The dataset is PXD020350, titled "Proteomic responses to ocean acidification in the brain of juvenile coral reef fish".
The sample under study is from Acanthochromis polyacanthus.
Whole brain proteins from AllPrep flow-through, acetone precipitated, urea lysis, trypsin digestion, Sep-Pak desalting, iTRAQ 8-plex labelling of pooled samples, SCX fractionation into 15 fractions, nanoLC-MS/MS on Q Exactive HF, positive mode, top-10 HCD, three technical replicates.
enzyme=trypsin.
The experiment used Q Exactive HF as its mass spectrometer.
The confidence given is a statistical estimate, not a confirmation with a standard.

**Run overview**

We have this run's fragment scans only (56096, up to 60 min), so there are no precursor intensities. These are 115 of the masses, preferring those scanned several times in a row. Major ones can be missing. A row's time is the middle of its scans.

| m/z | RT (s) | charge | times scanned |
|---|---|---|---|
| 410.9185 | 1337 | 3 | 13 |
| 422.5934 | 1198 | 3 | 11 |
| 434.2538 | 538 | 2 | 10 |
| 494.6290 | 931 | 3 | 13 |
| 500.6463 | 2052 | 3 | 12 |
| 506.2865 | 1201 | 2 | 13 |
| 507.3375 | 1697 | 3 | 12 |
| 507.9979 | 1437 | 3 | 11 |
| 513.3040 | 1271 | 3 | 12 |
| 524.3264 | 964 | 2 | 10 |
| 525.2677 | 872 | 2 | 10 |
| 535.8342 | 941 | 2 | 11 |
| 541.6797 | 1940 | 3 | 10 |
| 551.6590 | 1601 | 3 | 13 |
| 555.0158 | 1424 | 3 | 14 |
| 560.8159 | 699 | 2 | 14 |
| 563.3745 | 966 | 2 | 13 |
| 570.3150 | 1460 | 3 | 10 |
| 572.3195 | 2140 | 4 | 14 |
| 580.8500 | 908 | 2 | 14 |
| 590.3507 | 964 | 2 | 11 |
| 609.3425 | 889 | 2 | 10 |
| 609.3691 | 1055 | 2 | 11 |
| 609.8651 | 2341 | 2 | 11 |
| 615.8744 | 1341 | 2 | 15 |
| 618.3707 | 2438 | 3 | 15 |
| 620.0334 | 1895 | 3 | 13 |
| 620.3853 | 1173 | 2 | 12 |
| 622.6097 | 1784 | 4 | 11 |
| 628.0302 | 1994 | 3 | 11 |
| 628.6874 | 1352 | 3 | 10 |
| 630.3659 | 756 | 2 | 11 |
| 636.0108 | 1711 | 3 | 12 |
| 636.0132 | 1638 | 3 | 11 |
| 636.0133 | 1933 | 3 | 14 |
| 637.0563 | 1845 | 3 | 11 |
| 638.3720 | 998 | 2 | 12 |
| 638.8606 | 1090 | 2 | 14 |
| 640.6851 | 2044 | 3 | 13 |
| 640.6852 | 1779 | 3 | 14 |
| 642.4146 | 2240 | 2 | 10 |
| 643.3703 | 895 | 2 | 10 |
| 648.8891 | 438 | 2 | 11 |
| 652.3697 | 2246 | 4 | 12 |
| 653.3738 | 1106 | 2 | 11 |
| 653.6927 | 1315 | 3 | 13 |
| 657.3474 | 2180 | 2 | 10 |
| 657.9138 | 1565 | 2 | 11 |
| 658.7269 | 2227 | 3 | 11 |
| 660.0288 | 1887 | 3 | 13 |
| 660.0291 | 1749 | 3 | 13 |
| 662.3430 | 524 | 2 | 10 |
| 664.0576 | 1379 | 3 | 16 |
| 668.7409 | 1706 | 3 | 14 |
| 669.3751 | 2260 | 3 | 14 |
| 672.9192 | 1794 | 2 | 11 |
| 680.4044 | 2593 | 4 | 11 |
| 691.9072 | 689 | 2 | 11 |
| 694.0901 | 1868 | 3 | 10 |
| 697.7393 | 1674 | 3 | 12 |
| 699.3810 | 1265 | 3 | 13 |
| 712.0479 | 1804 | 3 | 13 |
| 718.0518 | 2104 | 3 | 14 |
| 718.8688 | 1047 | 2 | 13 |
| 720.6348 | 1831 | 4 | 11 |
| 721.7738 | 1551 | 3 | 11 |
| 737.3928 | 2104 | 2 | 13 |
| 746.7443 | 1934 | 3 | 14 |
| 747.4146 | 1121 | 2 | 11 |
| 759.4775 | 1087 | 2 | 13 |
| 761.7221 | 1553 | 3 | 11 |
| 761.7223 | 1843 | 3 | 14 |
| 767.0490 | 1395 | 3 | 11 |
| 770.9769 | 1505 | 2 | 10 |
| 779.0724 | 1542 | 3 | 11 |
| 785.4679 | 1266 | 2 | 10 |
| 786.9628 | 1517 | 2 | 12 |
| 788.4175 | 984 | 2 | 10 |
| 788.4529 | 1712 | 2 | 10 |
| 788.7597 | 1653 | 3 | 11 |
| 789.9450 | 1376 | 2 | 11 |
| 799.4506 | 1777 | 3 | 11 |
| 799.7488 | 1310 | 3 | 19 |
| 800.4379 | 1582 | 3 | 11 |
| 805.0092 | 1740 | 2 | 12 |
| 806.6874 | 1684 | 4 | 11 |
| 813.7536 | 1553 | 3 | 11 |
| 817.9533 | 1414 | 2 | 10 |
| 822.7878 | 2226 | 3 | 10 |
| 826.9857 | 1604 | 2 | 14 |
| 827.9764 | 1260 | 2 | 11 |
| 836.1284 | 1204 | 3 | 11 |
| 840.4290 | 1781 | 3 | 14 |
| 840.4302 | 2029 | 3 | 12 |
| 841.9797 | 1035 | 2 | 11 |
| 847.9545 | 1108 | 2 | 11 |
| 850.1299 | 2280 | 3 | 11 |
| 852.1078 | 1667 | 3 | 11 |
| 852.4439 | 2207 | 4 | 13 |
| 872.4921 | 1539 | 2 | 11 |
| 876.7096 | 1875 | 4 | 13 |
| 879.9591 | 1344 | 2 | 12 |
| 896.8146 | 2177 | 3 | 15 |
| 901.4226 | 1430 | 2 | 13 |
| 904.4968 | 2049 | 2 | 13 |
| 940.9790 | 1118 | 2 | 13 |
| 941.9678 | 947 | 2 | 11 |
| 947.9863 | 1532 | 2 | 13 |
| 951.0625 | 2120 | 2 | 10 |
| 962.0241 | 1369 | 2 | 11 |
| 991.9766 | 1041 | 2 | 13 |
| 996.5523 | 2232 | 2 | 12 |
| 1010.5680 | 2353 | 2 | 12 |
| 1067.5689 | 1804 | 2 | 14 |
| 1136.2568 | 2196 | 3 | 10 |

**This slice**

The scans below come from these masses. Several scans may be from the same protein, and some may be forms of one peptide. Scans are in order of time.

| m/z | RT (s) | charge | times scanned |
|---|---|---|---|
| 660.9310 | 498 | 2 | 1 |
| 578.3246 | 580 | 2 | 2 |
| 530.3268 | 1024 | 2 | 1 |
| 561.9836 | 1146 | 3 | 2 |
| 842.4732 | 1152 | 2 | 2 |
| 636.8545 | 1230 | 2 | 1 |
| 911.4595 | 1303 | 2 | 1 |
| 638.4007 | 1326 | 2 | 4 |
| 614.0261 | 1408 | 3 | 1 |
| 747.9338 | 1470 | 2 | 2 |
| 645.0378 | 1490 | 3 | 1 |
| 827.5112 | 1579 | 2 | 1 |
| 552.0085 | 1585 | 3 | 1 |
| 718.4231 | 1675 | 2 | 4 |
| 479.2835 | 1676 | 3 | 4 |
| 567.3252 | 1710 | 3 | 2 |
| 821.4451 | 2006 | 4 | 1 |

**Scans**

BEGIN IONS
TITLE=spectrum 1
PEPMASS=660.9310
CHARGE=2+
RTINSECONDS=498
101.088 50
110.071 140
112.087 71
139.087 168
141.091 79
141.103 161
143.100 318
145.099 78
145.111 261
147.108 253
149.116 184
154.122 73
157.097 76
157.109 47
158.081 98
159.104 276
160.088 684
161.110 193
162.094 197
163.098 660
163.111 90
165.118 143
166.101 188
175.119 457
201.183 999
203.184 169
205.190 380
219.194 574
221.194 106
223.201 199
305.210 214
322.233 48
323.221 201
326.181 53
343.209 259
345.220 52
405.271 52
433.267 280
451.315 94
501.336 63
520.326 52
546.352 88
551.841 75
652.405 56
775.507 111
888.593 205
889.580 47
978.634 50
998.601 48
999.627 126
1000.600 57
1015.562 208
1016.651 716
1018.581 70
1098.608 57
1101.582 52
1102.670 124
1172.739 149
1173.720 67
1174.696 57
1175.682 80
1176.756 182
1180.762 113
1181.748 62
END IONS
Top candidate: [iTRAQ8plex]-AGLK[iTRAQ8plex]PAR - outside chance, 30%; else another sequence or form - favoured, 70%
Protein: Beta/gamma crystallin domain-containing protein 1-like (A0A3Q1F4B0), if the peptide is right
Assignments: 175.119 is y1 | 343.209 is y3 | 775.507 is y4 | 888.593 is y5 | 433.267 is b2 | 546.352 is b3 | 157.109 is y1-H2O | 326.181 is y3-NH3 | 112.087 is imm R-NH3 | 305.210 is whole tag

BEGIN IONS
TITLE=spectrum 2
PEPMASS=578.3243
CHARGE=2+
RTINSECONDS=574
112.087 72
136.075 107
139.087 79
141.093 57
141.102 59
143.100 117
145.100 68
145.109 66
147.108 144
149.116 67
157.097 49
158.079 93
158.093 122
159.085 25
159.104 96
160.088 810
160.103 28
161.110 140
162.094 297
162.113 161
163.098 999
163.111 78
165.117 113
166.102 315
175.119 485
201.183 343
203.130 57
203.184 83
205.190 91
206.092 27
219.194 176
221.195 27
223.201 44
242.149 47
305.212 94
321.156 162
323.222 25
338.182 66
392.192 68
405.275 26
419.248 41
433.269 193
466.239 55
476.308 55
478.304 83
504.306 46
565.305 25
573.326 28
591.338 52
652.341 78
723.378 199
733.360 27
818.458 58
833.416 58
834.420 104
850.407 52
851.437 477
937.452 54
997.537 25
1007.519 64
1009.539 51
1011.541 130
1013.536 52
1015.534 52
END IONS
Top candidate: [iTRAQ8plex]-QASVQYR - secure, 99%
Protein: peptidylprolyl isomerase (A0A3Q1F1Z6)
Assignments: 175.119 is y1 | 338.182 is y2 | 466.239 is y3 | 565.305 is y4 | 652.341 is y5 | 723.378 is y6 | 433.269 is b1 | 504.306 is b2 | 591.338 is b3 | 818.458 is b5 | 158.093 is y1-NH3 | 321.156 is y2-NH3 | 573.326 is b3-H2O | 405.275 is a1 | 476.308 is a2 | 112.087 is imm R-NH3 | 136.075 is imm Y | 305.212 is whole tag

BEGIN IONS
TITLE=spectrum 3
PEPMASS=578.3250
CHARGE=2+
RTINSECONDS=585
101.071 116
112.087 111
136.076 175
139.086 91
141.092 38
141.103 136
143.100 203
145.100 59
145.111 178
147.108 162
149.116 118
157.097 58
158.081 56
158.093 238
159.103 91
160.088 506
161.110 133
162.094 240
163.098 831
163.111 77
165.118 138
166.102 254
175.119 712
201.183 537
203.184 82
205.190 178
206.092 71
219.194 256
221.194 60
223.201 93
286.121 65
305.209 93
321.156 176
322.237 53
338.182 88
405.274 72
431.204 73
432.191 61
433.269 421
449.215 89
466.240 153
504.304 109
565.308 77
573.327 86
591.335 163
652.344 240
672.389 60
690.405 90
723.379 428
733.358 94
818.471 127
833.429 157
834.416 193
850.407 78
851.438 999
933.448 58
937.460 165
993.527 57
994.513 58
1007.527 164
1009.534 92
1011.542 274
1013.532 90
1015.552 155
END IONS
The same precursor as scan 2 and at about the same time. Recurring here: that scan's b3, b5, y1, y2, y3, y4, y5 and y6.
Top candidate: [iTRAQ8plex]-QASVQYR - secure, 99%
Protein: peptidylprolyl isomerase (A0A3Q1F1Z6)
Assignments: 175.119 is y1 | 338.182 is y2 | 466.240 is y3 | 565.308 is y4 | 652.344 is y5 | 723.379 is y6 | 433.269 is b1 | 504.304 is b2 | 591.335 is b3 | 690.405 is b4 | 818.471 is b5 | 158.093 is y1-NH3 | 321.156 is y2-NH3 | 449.215 is y3-NH3 | 573.327 is b3-H2O | 672.389 is b4-H2O | 405.274 is a1 | 101.071 is imm Q | 112.087 is imm R-NH3 | 136.076 is imm Y

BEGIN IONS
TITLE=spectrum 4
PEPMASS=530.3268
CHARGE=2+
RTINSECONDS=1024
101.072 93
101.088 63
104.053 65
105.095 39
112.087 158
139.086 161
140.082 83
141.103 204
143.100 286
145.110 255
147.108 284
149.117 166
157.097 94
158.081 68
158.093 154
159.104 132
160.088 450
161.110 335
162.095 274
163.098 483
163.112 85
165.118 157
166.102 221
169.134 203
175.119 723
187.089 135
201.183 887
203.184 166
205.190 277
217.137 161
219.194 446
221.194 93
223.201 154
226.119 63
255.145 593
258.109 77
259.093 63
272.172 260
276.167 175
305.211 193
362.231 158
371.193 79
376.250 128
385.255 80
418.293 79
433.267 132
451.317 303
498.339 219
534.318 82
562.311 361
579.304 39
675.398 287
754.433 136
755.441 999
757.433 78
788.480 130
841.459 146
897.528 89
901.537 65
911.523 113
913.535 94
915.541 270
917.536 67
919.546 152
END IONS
Top candidate: [iTRAQ8plex]-GAEILPR - secure, 99%
Protein: Unconventional myosin-VI (A0A3Q1EYQ5)
Assignments: 175.119 is y1 | 272.172 is y2 | 385.255 is y3 | 498.339 is y4 | 362.231 is b1 | 433.267 is b2 | 562.311 is b3 | 675.398 is b4 | 788.480 is b5 | 158.093 is y1-NH3 | 255.145 is y2-NH3 | 534.318 is a3 | 112.087 is imm R-NH3 | 305.211 is whole tag

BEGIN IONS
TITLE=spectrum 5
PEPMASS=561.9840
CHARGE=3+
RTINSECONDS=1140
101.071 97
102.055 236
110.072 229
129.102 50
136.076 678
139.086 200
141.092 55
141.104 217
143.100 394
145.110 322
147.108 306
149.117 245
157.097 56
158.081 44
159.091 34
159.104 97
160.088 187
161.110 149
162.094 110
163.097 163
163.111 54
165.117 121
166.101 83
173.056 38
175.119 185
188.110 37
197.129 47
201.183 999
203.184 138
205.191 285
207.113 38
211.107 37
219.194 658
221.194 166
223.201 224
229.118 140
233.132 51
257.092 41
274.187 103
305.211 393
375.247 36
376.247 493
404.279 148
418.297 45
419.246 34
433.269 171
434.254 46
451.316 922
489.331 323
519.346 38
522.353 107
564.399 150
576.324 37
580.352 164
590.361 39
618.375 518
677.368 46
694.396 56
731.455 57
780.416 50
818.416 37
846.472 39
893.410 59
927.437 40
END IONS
Top candidate: [iTRAQ8plex]-ALELDGSNEK[iTRAQ8plex] - secure, 99%
Protein: peptidylprolyl isomerase (A0A3Q1F1Z6)
Assignments: 451.316 is y1 | 580.352 is y2 | 694.396 is y3 | 376.247 is b1 | 489.331 is b2 | 618.375 is b3 | 731.455 is b4 | 846.472 is b5 | 677.368 is y3-NH3 | 102.055 is imm E | 305.211 is whole tag

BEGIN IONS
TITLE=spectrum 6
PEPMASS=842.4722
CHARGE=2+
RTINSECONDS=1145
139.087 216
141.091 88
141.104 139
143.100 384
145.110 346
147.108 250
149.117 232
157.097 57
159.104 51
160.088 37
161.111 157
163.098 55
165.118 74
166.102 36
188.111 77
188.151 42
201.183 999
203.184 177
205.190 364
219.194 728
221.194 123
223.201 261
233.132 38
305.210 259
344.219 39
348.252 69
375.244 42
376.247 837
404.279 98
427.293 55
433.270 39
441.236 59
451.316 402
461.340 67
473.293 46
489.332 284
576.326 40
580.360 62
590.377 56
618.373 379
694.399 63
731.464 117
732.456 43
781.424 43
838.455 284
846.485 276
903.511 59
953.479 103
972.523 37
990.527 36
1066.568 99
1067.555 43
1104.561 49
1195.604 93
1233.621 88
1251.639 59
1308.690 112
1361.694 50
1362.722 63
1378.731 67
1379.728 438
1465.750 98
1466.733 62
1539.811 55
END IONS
The same neutral mass as scan 5, at another charge and at about the same time. The peaks in common include scan 5's b1, b2, b3, b4, b5, y1, y2 and y3.
Top candidate: [iTRAQ8plex]-ALELDGSNEK[iTRAQ8plex] - secure, 99%
Protein: peptidylprolyl isomerase (A0A3Q1F1Z6)
Assignments: 451.316 is y1 | 580.360 is y2 | 694.399 is y3 | 781.424 is y4 | 838.455 is y5 | 953.479 is y6 | 1066.568 is y7 | 1195.604 is y8 | 1308.690 is y9 | 376.247 is b1 | 489.332 is b2 | 618.373 is b3 | 731.464 is b4 | 846.485 is b5 | 903.511 is b6 | 990.527 is b7 | 1233.621 is b9 | 972.523 is b7-H2O | 348.252 is a1 | 461.340 is a2 | 590.377 is a3 | 305.210 is whole tag

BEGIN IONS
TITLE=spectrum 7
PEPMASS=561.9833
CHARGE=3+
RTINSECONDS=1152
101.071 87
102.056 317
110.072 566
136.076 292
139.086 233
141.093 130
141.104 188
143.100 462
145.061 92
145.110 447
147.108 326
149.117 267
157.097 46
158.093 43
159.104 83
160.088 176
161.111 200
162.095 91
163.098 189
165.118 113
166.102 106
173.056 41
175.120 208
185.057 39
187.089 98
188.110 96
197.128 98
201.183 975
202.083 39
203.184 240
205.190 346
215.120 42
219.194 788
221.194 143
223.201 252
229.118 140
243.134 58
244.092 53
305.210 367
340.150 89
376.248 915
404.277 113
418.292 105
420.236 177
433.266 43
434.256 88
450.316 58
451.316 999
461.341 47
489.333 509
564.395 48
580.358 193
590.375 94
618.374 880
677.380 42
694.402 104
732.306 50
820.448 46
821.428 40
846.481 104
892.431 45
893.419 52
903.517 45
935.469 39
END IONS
Same neutral mass as scan 6, in a different charge state and at about the same time. Shared peaks include scan 6's b1, b2, b3, b5, y1, y2 and y3.
Top candidate: [iTRAQ8plex]-ALELDGSNEK[iTRAQ8plex] - secure, 99%
Protein: peptidylprolyl isomerase (A0A3Q1F1Z6)
Assignments: 451.316 is y1 | 580.358 is y2 | 694.402 is y3 | 376.248 is b1 | 489.333 is b2 | 618.374 is b3 | 846.481 is b5 | 677.380 is y3-NH3 | 820.448 is y5-H2O | 821.428 is y5-NH3 | 935.469 is y6-H2O | 461.341 is a2 | 590.375 is a3 | 102.056 is imm E | 305.210 is whole tag

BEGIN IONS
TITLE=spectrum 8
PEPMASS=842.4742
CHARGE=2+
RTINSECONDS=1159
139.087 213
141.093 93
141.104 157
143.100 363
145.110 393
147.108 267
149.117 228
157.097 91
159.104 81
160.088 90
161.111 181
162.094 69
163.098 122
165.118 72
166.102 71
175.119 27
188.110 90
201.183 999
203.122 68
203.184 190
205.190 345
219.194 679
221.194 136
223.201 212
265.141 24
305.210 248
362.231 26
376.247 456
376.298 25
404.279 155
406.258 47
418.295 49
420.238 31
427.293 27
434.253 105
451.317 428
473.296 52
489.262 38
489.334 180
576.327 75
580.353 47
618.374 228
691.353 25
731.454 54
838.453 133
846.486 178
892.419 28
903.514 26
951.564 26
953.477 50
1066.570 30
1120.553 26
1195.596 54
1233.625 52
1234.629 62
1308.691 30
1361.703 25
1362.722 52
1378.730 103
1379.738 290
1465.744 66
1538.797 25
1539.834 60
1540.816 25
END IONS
Same neutral mass as scan 5, at another charge and at about the same time. Shared peaks include that scan's b1, b2, b3, b4, b5, y1 and y2.
Top candidate: [iTRAQ8plex]-ALELDGSNEK[iTRAQ8plex] - secure, 99%
Protein: peptidylprolyl isomerase (A0A3Q1F1Z6)
Assignments: 451.317 is y1 | 580.353 is y2 | 838.453 is y5 | 953.477 is y6 | 1066.570 is y7 | 1195.596 is y8 | 1308.691 is y9 | 376.247 is b1 | 489.334 is b2 | 618.374 is b3 | 731.454 is b4 | 846.486 is b5 | 903.514 is b6 | 1233.625 is b9 | 305.210 is whole tag | 1234.629 is b9 13C

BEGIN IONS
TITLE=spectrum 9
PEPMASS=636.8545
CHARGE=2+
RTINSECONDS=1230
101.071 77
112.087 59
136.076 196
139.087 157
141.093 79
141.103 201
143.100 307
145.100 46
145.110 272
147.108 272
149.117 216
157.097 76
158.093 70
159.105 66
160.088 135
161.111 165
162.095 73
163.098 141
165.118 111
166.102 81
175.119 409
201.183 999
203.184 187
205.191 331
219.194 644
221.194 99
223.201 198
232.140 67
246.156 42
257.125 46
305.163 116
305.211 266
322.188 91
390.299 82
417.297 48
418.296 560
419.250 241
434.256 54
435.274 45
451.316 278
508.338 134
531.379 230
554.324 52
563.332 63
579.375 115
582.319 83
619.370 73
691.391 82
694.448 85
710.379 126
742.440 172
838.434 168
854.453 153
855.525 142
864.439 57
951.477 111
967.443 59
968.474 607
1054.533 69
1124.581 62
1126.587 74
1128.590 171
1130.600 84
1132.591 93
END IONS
Top candidate: [iTRAQ8plex]-NYQQIFR - secure, 99%
Protein: Carbonic anhydrase (A0A3Q1G2Z9)
Assignments: 175.119 is y1 | 322.188 is y2 | 435.274 is y3 | 563.332 is y4 | 691.391 is y5 | 854.453 is y6 | 419.250 is b1 | 582.319 is b2 | 710.379 is b3 | 838.434 is b4 | 158.093 is y1-NH3 | 305.163 is y2-NH3 | 554.324 is a2 | 101.071 is imm Q | 112.087 is imm R-NH3 | 136.076 is imm Y | 305.211 is whole tag

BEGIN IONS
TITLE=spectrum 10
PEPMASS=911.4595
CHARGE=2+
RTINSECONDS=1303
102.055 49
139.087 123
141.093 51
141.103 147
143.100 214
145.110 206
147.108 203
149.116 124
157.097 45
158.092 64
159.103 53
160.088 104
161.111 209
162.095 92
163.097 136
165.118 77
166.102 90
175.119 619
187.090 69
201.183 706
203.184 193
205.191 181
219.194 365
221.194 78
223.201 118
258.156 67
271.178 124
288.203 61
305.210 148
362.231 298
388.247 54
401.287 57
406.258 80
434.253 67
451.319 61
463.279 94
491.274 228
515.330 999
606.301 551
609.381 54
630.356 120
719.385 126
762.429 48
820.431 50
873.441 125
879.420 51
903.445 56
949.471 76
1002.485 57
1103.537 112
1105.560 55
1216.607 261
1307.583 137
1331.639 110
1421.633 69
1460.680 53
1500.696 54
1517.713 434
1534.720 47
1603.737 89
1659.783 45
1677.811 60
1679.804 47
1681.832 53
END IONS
Top candidate: [iTRAQ8plex]-GEDLTENEDGGIIR - secure, 99%
Protein: peptidylprolyl isomerase (A0A3Q1F1Z6)
Assignments: 175.119 is y1 | 288.203 is y2 | 401.287 is y3 | 515.330 is y5 | 630.356 is y6 | 873.441 is y8 | 1002.485 is y9 | 1103.537 is y10 | 1216.607 is y11 | 1331.639 is y12 | 1460.680 is y13 | 362.231 is b1 | 491.274 is b2 | 606.301 is b3 | 719.385 is b4 | 820.431 is b5 | 949.471 is b6 | 1307.583 is b9 | 1421.633 is b11 | 1534.720 is b12 | 158.092 is y1-NH3 | 271.178 is y2-NH3 | 463.279 is a2 | 102.055 is imm E | 305.210 is whole tag

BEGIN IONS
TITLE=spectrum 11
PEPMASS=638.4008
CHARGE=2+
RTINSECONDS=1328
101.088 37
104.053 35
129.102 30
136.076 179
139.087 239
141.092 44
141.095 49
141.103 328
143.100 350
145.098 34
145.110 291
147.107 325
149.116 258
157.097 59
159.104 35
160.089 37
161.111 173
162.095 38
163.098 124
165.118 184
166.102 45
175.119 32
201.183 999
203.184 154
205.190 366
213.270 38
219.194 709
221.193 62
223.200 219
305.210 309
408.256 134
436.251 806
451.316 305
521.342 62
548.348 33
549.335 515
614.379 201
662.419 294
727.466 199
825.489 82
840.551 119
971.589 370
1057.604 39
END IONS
Top candidate: unassigned

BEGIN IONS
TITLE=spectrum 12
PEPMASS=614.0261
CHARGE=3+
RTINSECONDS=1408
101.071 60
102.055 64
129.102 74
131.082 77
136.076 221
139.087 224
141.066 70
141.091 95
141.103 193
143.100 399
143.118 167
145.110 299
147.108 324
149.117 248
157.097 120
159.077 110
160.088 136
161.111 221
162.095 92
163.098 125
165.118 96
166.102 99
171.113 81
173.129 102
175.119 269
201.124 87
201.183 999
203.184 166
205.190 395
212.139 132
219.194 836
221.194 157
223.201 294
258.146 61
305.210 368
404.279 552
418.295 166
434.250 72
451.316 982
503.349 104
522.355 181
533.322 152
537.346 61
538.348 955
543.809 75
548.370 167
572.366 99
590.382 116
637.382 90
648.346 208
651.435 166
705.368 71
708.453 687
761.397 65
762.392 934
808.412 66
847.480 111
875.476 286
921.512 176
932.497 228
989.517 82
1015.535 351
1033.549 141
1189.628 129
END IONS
Top candidate: [iTRAQ8plex]-VEDGGIGTVGISK[iTRAQ8plex] - secure, 99%
Protein: Glycine cleavage system H protein (A0A3Q1F2C4)
Assignments: 451.316 is y1 | 538.348 is y2 | 651.435 is y3 | 708.453 is y4 | 404.279 is b1 | 533.322 is b2 | 648.346 is b3 | 705.368 is b4 | 762.392 is b5 | 875.476 is b6 | 932.497 is b7 | 1033.549 is b8 | 1189.628 is b10 | 1015.535 is b8-H2O | 847.480 is a6 | 258.146 is int(GTV) | 102.055 is imm E | 305.210 is whole tag

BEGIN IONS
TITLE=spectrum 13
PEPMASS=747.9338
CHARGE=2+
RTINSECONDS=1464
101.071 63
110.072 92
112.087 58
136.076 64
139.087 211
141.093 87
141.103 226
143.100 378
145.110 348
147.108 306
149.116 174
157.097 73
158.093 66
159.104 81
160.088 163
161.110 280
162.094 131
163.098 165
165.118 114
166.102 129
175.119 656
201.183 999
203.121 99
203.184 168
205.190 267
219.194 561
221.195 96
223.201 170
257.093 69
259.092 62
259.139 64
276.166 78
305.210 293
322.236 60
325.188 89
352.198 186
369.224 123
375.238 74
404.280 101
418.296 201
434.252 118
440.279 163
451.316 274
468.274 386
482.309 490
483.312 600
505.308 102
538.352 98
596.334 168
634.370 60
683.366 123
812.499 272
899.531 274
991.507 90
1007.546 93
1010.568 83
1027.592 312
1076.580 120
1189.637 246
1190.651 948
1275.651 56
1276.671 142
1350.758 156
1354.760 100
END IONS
Top candidate: [iTRAQ8plex]-YQSPINIVTR - secure, 99%
Protein: Carbonic anhydrase (A0A3Q1G2Z9)
Assignments: 175.119 is y1 | 276.166 is y2 | 375.238 is y3 | 812.499 is y7 | 899.531 is y8 | 1027.592 is y9 | 468.274 is b1 | 596.334 is b2 | 683.366 is b3 | 1007.546 is b6 | 158.093 is y1-NH3 | 259.139 is y2-NH3 | 1010.568 is y9-NH3 | 440.279 is a1 | 325.188 is int(PIN) | 101.071 is imm Q | 112.087 is imm R-NH3 | 136.076 is imm Y | 305.210 is whole tag

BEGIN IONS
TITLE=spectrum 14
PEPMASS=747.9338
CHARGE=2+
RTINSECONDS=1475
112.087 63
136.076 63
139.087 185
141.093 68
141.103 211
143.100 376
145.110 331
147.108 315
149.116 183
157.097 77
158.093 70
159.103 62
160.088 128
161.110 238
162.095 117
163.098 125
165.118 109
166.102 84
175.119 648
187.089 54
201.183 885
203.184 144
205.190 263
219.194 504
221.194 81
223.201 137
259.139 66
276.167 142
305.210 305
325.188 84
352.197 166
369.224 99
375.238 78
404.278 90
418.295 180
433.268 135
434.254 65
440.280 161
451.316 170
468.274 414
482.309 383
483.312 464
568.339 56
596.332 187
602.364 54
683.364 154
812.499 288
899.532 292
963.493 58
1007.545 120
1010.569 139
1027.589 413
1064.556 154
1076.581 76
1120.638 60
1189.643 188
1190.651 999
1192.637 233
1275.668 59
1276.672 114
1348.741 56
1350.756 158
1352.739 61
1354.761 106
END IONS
Same precursor as scan 13 and at about the same time. The peaks in common include scan 13's b3, b6, y1, y2, y3, y7, y8 and y9.
Top candidate: [iTRAQ8plex]-YQSPINIVTR - secure, 99%
Protein: Carbonic anhydrase (A0A3Q1G2Z9)
Assignments: 175.119 is y1 | 276.167 is y2 | 375.238 is y3 | 602.364 is y5 | 812.499 is y7 | 899.532 is y8 | 1027.589 is y9 | 468.274 is b1 | 596.332 is b2 | 683.364 is b3 | 1007.545 is b6 | 1120.638 is b7 | 158.093 is y1-NH3 | 259.139 is y2-NH3 | 1010.569 is y9-NH3 | 440.280 is a1 | 568.339 is a2 | 325.188 is int(PIN) | 112.087 is imm R-NH3 | 136.076 is imm Y | 305.210 is whole tag

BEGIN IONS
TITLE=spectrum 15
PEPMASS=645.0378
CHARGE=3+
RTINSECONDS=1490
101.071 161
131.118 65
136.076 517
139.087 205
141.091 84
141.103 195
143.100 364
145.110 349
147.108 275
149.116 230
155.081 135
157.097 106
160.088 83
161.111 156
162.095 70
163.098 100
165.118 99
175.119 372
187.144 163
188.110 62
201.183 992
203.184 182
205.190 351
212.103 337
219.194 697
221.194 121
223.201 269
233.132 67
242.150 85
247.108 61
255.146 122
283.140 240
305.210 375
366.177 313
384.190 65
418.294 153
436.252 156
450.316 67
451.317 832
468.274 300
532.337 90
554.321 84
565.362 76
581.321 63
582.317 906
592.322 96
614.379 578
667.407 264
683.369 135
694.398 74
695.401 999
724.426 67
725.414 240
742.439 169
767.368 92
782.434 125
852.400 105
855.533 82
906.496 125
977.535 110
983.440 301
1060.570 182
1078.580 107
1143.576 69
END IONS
Top candidate: [iTRAQ8plex]-YNIPGGATLQYK[iTRAQ8plex] - secure, 99%
Protein: peptidylprolyl isomerase (A0A3Q1F1Z6)
Assignments: 451.317 is y1 | 614.379 is y2 | 742.439 is y3 | 468.274 is b1 | 582.317 is b2 | 695.401 is b3 | 906.496 is b6 | 977.535 is b7 | 1078.580 is b8 | 724.426 is y3-H2O | 725.414 is y3-NH3 | 1060.570 is b8-H2O | 554.321 is a2 | 667.407 is a3 | 212.103 is int(PGG) | 283.140 is int(PGGA) | 101.071 is imm Q | 136.076 is imm Y | 305.210 is whole tag

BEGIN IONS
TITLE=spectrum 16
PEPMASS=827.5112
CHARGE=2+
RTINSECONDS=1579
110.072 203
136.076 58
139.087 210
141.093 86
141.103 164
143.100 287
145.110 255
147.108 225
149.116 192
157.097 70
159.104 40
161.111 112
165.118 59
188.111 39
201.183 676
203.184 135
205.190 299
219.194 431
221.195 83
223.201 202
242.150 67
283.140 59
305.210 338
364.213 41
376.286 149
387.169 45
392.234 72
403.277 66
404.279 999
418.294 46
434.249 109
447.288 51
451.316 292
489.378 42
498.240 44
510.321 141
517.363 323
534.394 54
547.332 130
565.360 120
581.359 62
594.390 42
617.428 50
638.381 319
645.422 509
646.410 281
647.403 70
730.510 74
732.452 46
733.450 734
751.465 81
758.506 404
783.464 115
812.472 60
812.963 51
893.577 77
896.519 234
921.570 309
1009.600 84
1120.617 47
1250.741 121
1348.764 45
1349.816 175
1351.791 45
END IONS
Top candidate: [iTRAQ8plex]-VLQLYPANK[iTRAQ8plex] - secure, 99%
Protein: peptidylprolyl isomerase (A0A3Q1F1Z6)
Assignments: 451.316 is y1 | 565.360 is y2 | 733.450 is y4 | 896.519 is y5 | 1009.600 is y6 | 1250.741 is y8 | 404.279 is b1 | 517.363 is b2 | 645.422 is b3 | 758.506 is b4 | 921.570 is b5 | 376.286 is a1 | 617.428 is a3 | 730.510 is a4 | 893.577 is a5 | 242.150 is int(LQ) | 283.140 is int(PAN) | 136.076 is imm Y | 305.210 is whole tag

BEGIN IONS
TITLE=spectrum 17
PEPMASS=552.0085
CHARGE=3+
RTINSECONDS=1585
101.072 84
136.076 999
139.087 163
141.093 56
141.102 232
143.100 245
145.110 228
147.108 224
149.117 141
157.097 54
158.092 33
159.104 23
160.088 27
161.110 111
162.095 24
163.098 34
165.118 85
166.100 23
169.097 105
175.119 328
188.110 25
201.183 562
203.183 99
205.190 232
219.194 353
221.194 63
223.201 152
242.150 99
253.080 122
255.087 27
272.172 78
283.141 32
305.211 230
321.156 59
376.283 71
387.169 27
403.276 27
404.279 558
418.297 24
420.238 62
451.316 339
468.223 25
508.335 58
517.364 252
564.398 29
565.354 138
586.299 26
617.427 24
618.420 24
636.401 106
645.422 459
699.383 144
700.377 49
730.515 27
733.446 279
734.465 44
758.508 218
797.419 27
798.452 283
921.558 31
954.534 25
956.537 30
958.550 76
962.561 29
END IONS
Same neutral mass as scan 16, in a different charge state and at about the same time. Shared peaks include that scan's b1, b2, b3, b4, b5, y1, y2 and y4.
Top candidate: [iTRAQ8plex]-VLQLYPANK[iTRAQ8plex] - secure, 99%
Protein: peptidylprolyl isomerase (A0A3Q1F1Z6)
Assignments: 451.316 is y1 | 565.354 is y2 | 636.401 is y3 | 733.446 is y4 | 404.279 is b1 | 517.364 is b2 | 645.422 is b3 | 758.508 is b4 | 921.558 is b5 | 376.283 is a1 | 617.427 is a3 | 283.141 is int(PAN) | 101.072 is imm Q | 136.076 is imm Y | 305.211 is whole tag

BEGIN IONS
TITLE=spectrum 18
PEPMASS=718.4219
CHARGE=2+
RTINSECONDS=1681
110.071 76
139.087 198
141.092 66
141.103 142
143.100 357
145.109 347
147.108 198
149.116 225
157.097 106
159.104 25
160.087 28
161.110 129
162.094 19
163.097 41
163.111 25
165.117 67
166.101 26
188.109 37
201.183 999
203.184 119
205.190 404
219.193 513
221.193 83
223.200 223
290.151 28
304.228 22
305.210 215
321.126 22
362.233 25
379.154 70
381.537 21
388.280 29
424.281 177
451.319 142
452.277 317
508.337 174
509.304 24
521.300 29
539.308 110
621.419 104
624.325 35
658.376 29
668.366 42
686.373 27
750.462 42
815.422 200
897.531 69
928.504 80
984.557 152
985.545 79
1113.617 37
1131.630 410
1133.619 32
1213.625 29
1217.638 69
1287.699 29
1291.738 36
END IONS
Top candidate: [iTRAQ8plex]-FSFELGK[iTRAQ8plex] - secure, 99%
Protein: peptidylprolyl isomerase (A0A3Q1F1Z6)
Assignments: 451.319 is y1 | 508.337 is y2 | 621.419 is y3 | 750.462 is y4 | 897.531 is y5 | 984.557 is y6 | 452.277 is b1 | 539.308 is b2 | 686.373 is b3 | 815.422 is b4 | 928.504 is b5 | 521.300 is b2-H2O | 668.366 is b3-H2O | 424.281 is a1 | 658.376 is a3 | 305.210 is whole tag

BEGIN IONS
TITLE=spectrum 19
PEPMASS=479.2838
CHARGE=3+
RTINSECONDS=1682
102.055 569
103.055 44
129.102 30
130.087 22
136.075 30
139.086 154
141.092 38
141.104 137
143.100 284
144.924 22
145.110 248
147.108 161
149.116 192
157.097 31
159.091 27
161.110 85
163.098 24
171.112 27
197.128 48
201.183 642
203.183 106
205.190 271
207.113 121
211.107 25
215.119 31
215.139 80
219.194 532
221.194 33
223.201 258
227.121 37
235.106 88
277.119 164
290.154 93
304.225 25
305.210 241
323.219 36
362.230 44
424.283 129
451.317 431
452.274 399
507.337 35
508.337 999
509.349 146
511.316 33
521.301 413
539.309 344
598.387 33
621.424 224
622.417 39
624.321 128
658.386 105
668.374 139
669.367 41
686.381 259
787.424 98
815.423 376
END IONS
Same neutral mass as scan 18, at another charge and at about the same time. Recurring here: scan 18's b1, b2, b3, b4, y1, y2 and y3.
Top candidate: [iTRAQ8plex]-FSFELGK[iTRAQ8plex] - secure, 99%
Protein: peptidylprolyl isomerase (A0A3Q1F1Z6)
Assignments: 451.317 is y1 | 508.337 is y2 | 621.424 is y3 | 452.274 is b1 | 539.309 is b2 | 686.381 is b3 | 815.423 is b4 | 521.301 is b2-H2O | 668.374 is b3-H2O | 424.283 is a1 | 511.316 is a2 | 658.386 is a3 | 787.424 is a4 | 171.112 is int(LG) | 207.113 is int(SF-CO) | 235.106 is int(SF) | 277.119 is int(FE) | 102.055 is imm E | 305.210 is whole tag

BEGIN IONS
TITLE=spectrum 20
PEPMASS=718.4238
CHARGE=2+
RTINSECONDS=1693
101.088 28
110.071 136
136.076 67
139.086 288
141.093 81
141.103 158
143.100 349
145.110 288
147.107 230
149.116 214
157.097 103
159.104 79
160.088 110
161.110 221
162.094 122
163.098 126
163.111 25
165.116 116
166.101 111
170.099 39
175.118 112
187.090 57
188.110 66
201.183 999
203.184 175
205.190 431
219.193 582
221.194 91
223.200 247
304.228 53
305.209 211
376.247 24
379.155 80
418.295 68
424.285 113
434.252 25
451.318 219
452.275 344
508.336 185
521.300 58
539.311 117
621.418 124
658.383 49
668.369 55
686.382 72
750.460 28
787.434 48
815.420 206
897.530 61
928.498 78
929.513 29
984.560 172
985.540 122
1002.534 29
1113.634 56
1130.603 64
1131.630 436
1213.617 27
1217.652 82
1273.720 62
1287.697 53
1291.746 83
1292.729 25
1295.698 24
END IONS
Same neutral mass as scan 19, in a different charge state and at about the same time. The peaks in common include scan 19's b1, b2, b3, b4, y1, y2 and y3.
Top candidate: [iTRAQ8plex]-FSFELGK[iTRAQ8plex] - secure, 99%
Protein: peptidylprolyl isomerase (A0A3Q1F1Z6)
Assignments: 451.318 is y1 | 508.336 is y2 | 621.418 is y3 | 750.460 is y4 | 897.530 is y5 | 984.560 is y6 | 452.275 is b1 | 539.311 is b2 | 686.382 is b3 | 815.420 is b4 | 928.498 is b5 | 521.300 is b2-H2O | 668.369 is b3-H2O | 424.285 is a1 | 658.383 is a3 | 305.209 is whole tag

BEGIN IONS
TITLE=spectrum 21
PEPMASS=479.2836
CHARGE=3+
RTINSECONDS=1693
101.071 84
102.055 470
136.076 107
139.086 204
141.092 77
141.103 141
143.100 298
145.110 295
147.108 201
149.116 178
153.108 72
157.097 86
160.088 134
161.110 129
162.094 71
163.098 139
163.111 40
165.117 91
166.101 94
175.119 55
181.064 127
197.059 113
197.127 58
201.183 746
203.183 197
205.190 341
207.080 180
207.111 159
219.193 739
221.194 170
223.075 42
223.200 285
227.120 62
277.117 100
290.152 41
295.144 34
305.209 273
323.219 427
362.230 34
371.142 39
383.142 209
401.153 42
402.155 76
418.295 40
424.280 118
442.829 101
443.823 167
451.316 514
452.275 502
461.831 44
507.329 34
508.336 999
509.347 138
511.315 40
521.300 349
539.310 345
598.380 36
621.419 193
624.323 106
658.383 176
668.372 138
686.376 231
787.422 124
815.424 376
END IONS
Same neutral mass as scan 18, in a different charge state and at about the same time. Recurring here: scan 18's b1, b2, b3, b4, y1, y2 and y3.
Top candidate: [iTRAQ8plex]-FSFELGK[iTRAQ8plex] - secure, 99%
Protein: peptidylprolyl isomerase (A0A3Q1F1Z6)
Assignments: 451.316 is y1 | 508.336 is y2 | 621.419 is y3 | 452.275 is b1 | 539.310 is b2 | 686.376 is b3 | 815.424 is b4 | 521.300 is b2-H2O | 668.372 is b3-H2O | 424.280 is a1 | 511.315 is a2 | 658.383 is a3 | 787.422 is a4 | 102.055 is imm E | 305.209 is whole tag

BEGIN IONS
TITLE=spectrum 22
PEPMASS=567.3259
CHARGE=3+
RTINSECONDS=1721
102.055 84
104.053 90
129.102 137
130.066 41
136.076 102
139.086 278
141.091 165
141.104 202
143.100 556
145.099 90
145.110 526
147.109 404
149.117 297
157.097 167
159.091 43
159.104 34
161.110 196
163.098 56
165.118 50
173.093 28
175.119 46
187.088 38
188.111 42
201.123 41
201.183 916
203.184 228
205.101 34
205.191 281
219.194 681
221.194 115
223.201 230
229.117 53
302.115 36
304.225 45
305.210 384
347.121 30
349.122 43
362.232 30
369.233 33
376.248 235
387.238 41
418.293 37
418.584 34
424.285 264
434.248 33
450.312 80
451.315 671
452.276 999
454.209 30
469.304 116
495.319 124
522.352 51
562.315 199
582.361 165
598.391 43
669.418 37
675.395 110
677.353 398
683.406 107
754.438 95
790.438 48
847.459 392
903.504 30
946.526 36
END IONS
Top candidate: [iTRAQ8plex]-AWDIGVATMK[iTRAQ8plex] - secure, 99%
Protein: peptidylprolyl isomerase (A0A3Q1F1Z6)
Assignments: 451.315 is y1 | 582.361 is y2 | 683.406 is y3 | 754.438 is y4 | 376.248 is b1 | 677.353 is b3 | 790.438 is b4 | 847.459 is b5 | 946.526 is b6 | 104.053 is imm M | 159.091 is imm W | 305.210 is whole tag

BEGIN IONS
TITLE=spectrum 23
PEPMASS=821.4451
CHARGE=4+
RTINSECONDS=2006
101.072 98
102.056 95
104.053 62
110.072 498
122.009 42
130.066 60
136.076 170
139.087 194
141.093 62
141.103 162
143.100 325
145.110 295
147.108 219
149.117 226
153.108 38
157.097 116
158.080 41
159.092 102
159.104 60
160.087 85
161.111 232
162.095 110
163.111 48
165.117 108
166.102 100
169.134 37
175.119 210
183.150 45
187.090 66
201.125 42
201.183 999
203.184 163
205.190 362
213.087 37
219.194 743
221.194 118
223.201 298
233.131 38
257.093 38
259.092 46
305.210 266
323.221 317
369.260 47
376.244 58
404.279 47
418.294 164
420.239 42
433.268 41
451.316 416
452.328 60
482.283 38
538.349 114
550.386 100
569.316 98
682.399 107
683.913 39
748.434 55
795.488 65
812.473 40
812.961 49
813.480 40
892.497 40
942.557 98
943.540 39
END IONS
Top candidate: no reliable match

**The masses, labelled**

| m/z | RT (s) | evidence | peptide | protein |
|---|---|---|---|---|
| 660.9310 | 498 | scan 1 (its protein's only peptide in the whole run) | [iTRAQ8plex]-AGLK[iTRAQ8plex]PAR (only a guess) | Beta/gamma crystallin domain-containing protein 1-like (A0A3Q1F4B0), if the peptide is right (rests on one peptide) |
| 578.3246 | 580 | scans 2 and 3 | [iTRAQ8plex]-QASVQYR | peptidylprolyl isomerase (A0A3Q1F1Z6) |
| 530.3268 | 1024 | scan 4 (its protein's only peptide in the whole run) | [iTRAQ8plex]-GAEILPR | Unconventional myosin-VI (A0A3Q1EYQ5) (rests on one peptide) |
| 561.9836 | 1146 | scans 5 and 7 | [iTRAQ8plex]-ALELDGSNEK[iTRAQ8plex] | peptidylprolyl isomerase (A0A3Q1F1Z6) |
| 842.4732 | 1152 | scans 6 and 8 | [iTRAQ8plex]-ALELDGSNEK[iTRAQ8plex] | peptidylprolyl isomerase (A0A3Q1F1Z6) |
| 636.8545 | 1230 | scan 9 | [iTRAQ8plex]-NYQQIFR | Carbonic anhydrase (A0A3Q1G2Z9) |
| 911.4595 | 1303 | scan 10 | [iTRAQ8plex]-GEDLTENEDGGIIR | peptidylprolyl isomerase (A0A3Q1F1Z6) |
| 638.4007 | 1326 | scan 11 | unknown | - |
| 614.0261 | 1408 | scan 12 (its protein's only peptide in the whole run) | [iTRAQ8plex]-VEDGGIGTVGISK[iTRAQ8plex] | Glycine cleavage system H protein (A0A3Q1F2C4) (rests on one peptide) |
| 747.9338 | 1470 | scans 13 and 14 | [iTRAQ8plex]-YQSPINIVTR | Carbonic anhydrase (A0A3Q1G2Z9) |
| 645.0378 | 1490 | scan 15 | [iTRAQ8plex]-YNIPGGATLQYK[iTRAQ8plex] | peptidylprolyl isomerase (A0A3Q1F1Z6) |
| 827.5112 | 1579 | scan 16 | [iTRAQ8plex]-VLQLYPANK[iTRAQ8plex] | peptidylprolyl isomerase (A0A3Q1F1Z6) |
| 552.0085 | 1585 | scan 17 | [iTRAQ8plex]-VLQLYPANK[iTRAQ8plex] | peptidylprolyl isomerase (A0A3Q1F1Z6) |
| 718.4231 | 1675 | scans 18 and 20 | [iTRAQ8plex]-FSFELGK[iTRAQ8plex] | peptidylprolyl isomerase (A0A3Q1F1Z6) |
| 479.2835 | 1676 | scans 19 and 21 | [iTRAQ8plex]-FSFELGK[iTRAQ8plex] | peptidylprolyl isomerase (A0A3Q1F1Z6) |
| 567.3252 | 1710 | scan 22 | [iTRAQ8plex]-AWDIGVATMK[iTRAQ8plex] | peptidylprolyl isomerase (A0A3Q1F1Z6) |
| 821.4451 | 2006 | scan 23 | unknown | - |

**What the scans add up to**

- Scans 2, 3, 5, 6, 7, 8, 10, 15, 16, 17, 18, 19, 20, 21 and 22: 7 peptides of peptidylprolyl isomerase (A0A3Q1F1Z6). These scans cover residues 75-81, 87-96, 137-150, 233-244, 286-292, 343-352 and 377-385 of its 455 residues.
- Scans 9, 13 and 14: 2 peptides of Carbonic anhydrase (A0A3Q1G2Z9). These scans cover residues 52-61 and 76-82 of its 307 residues.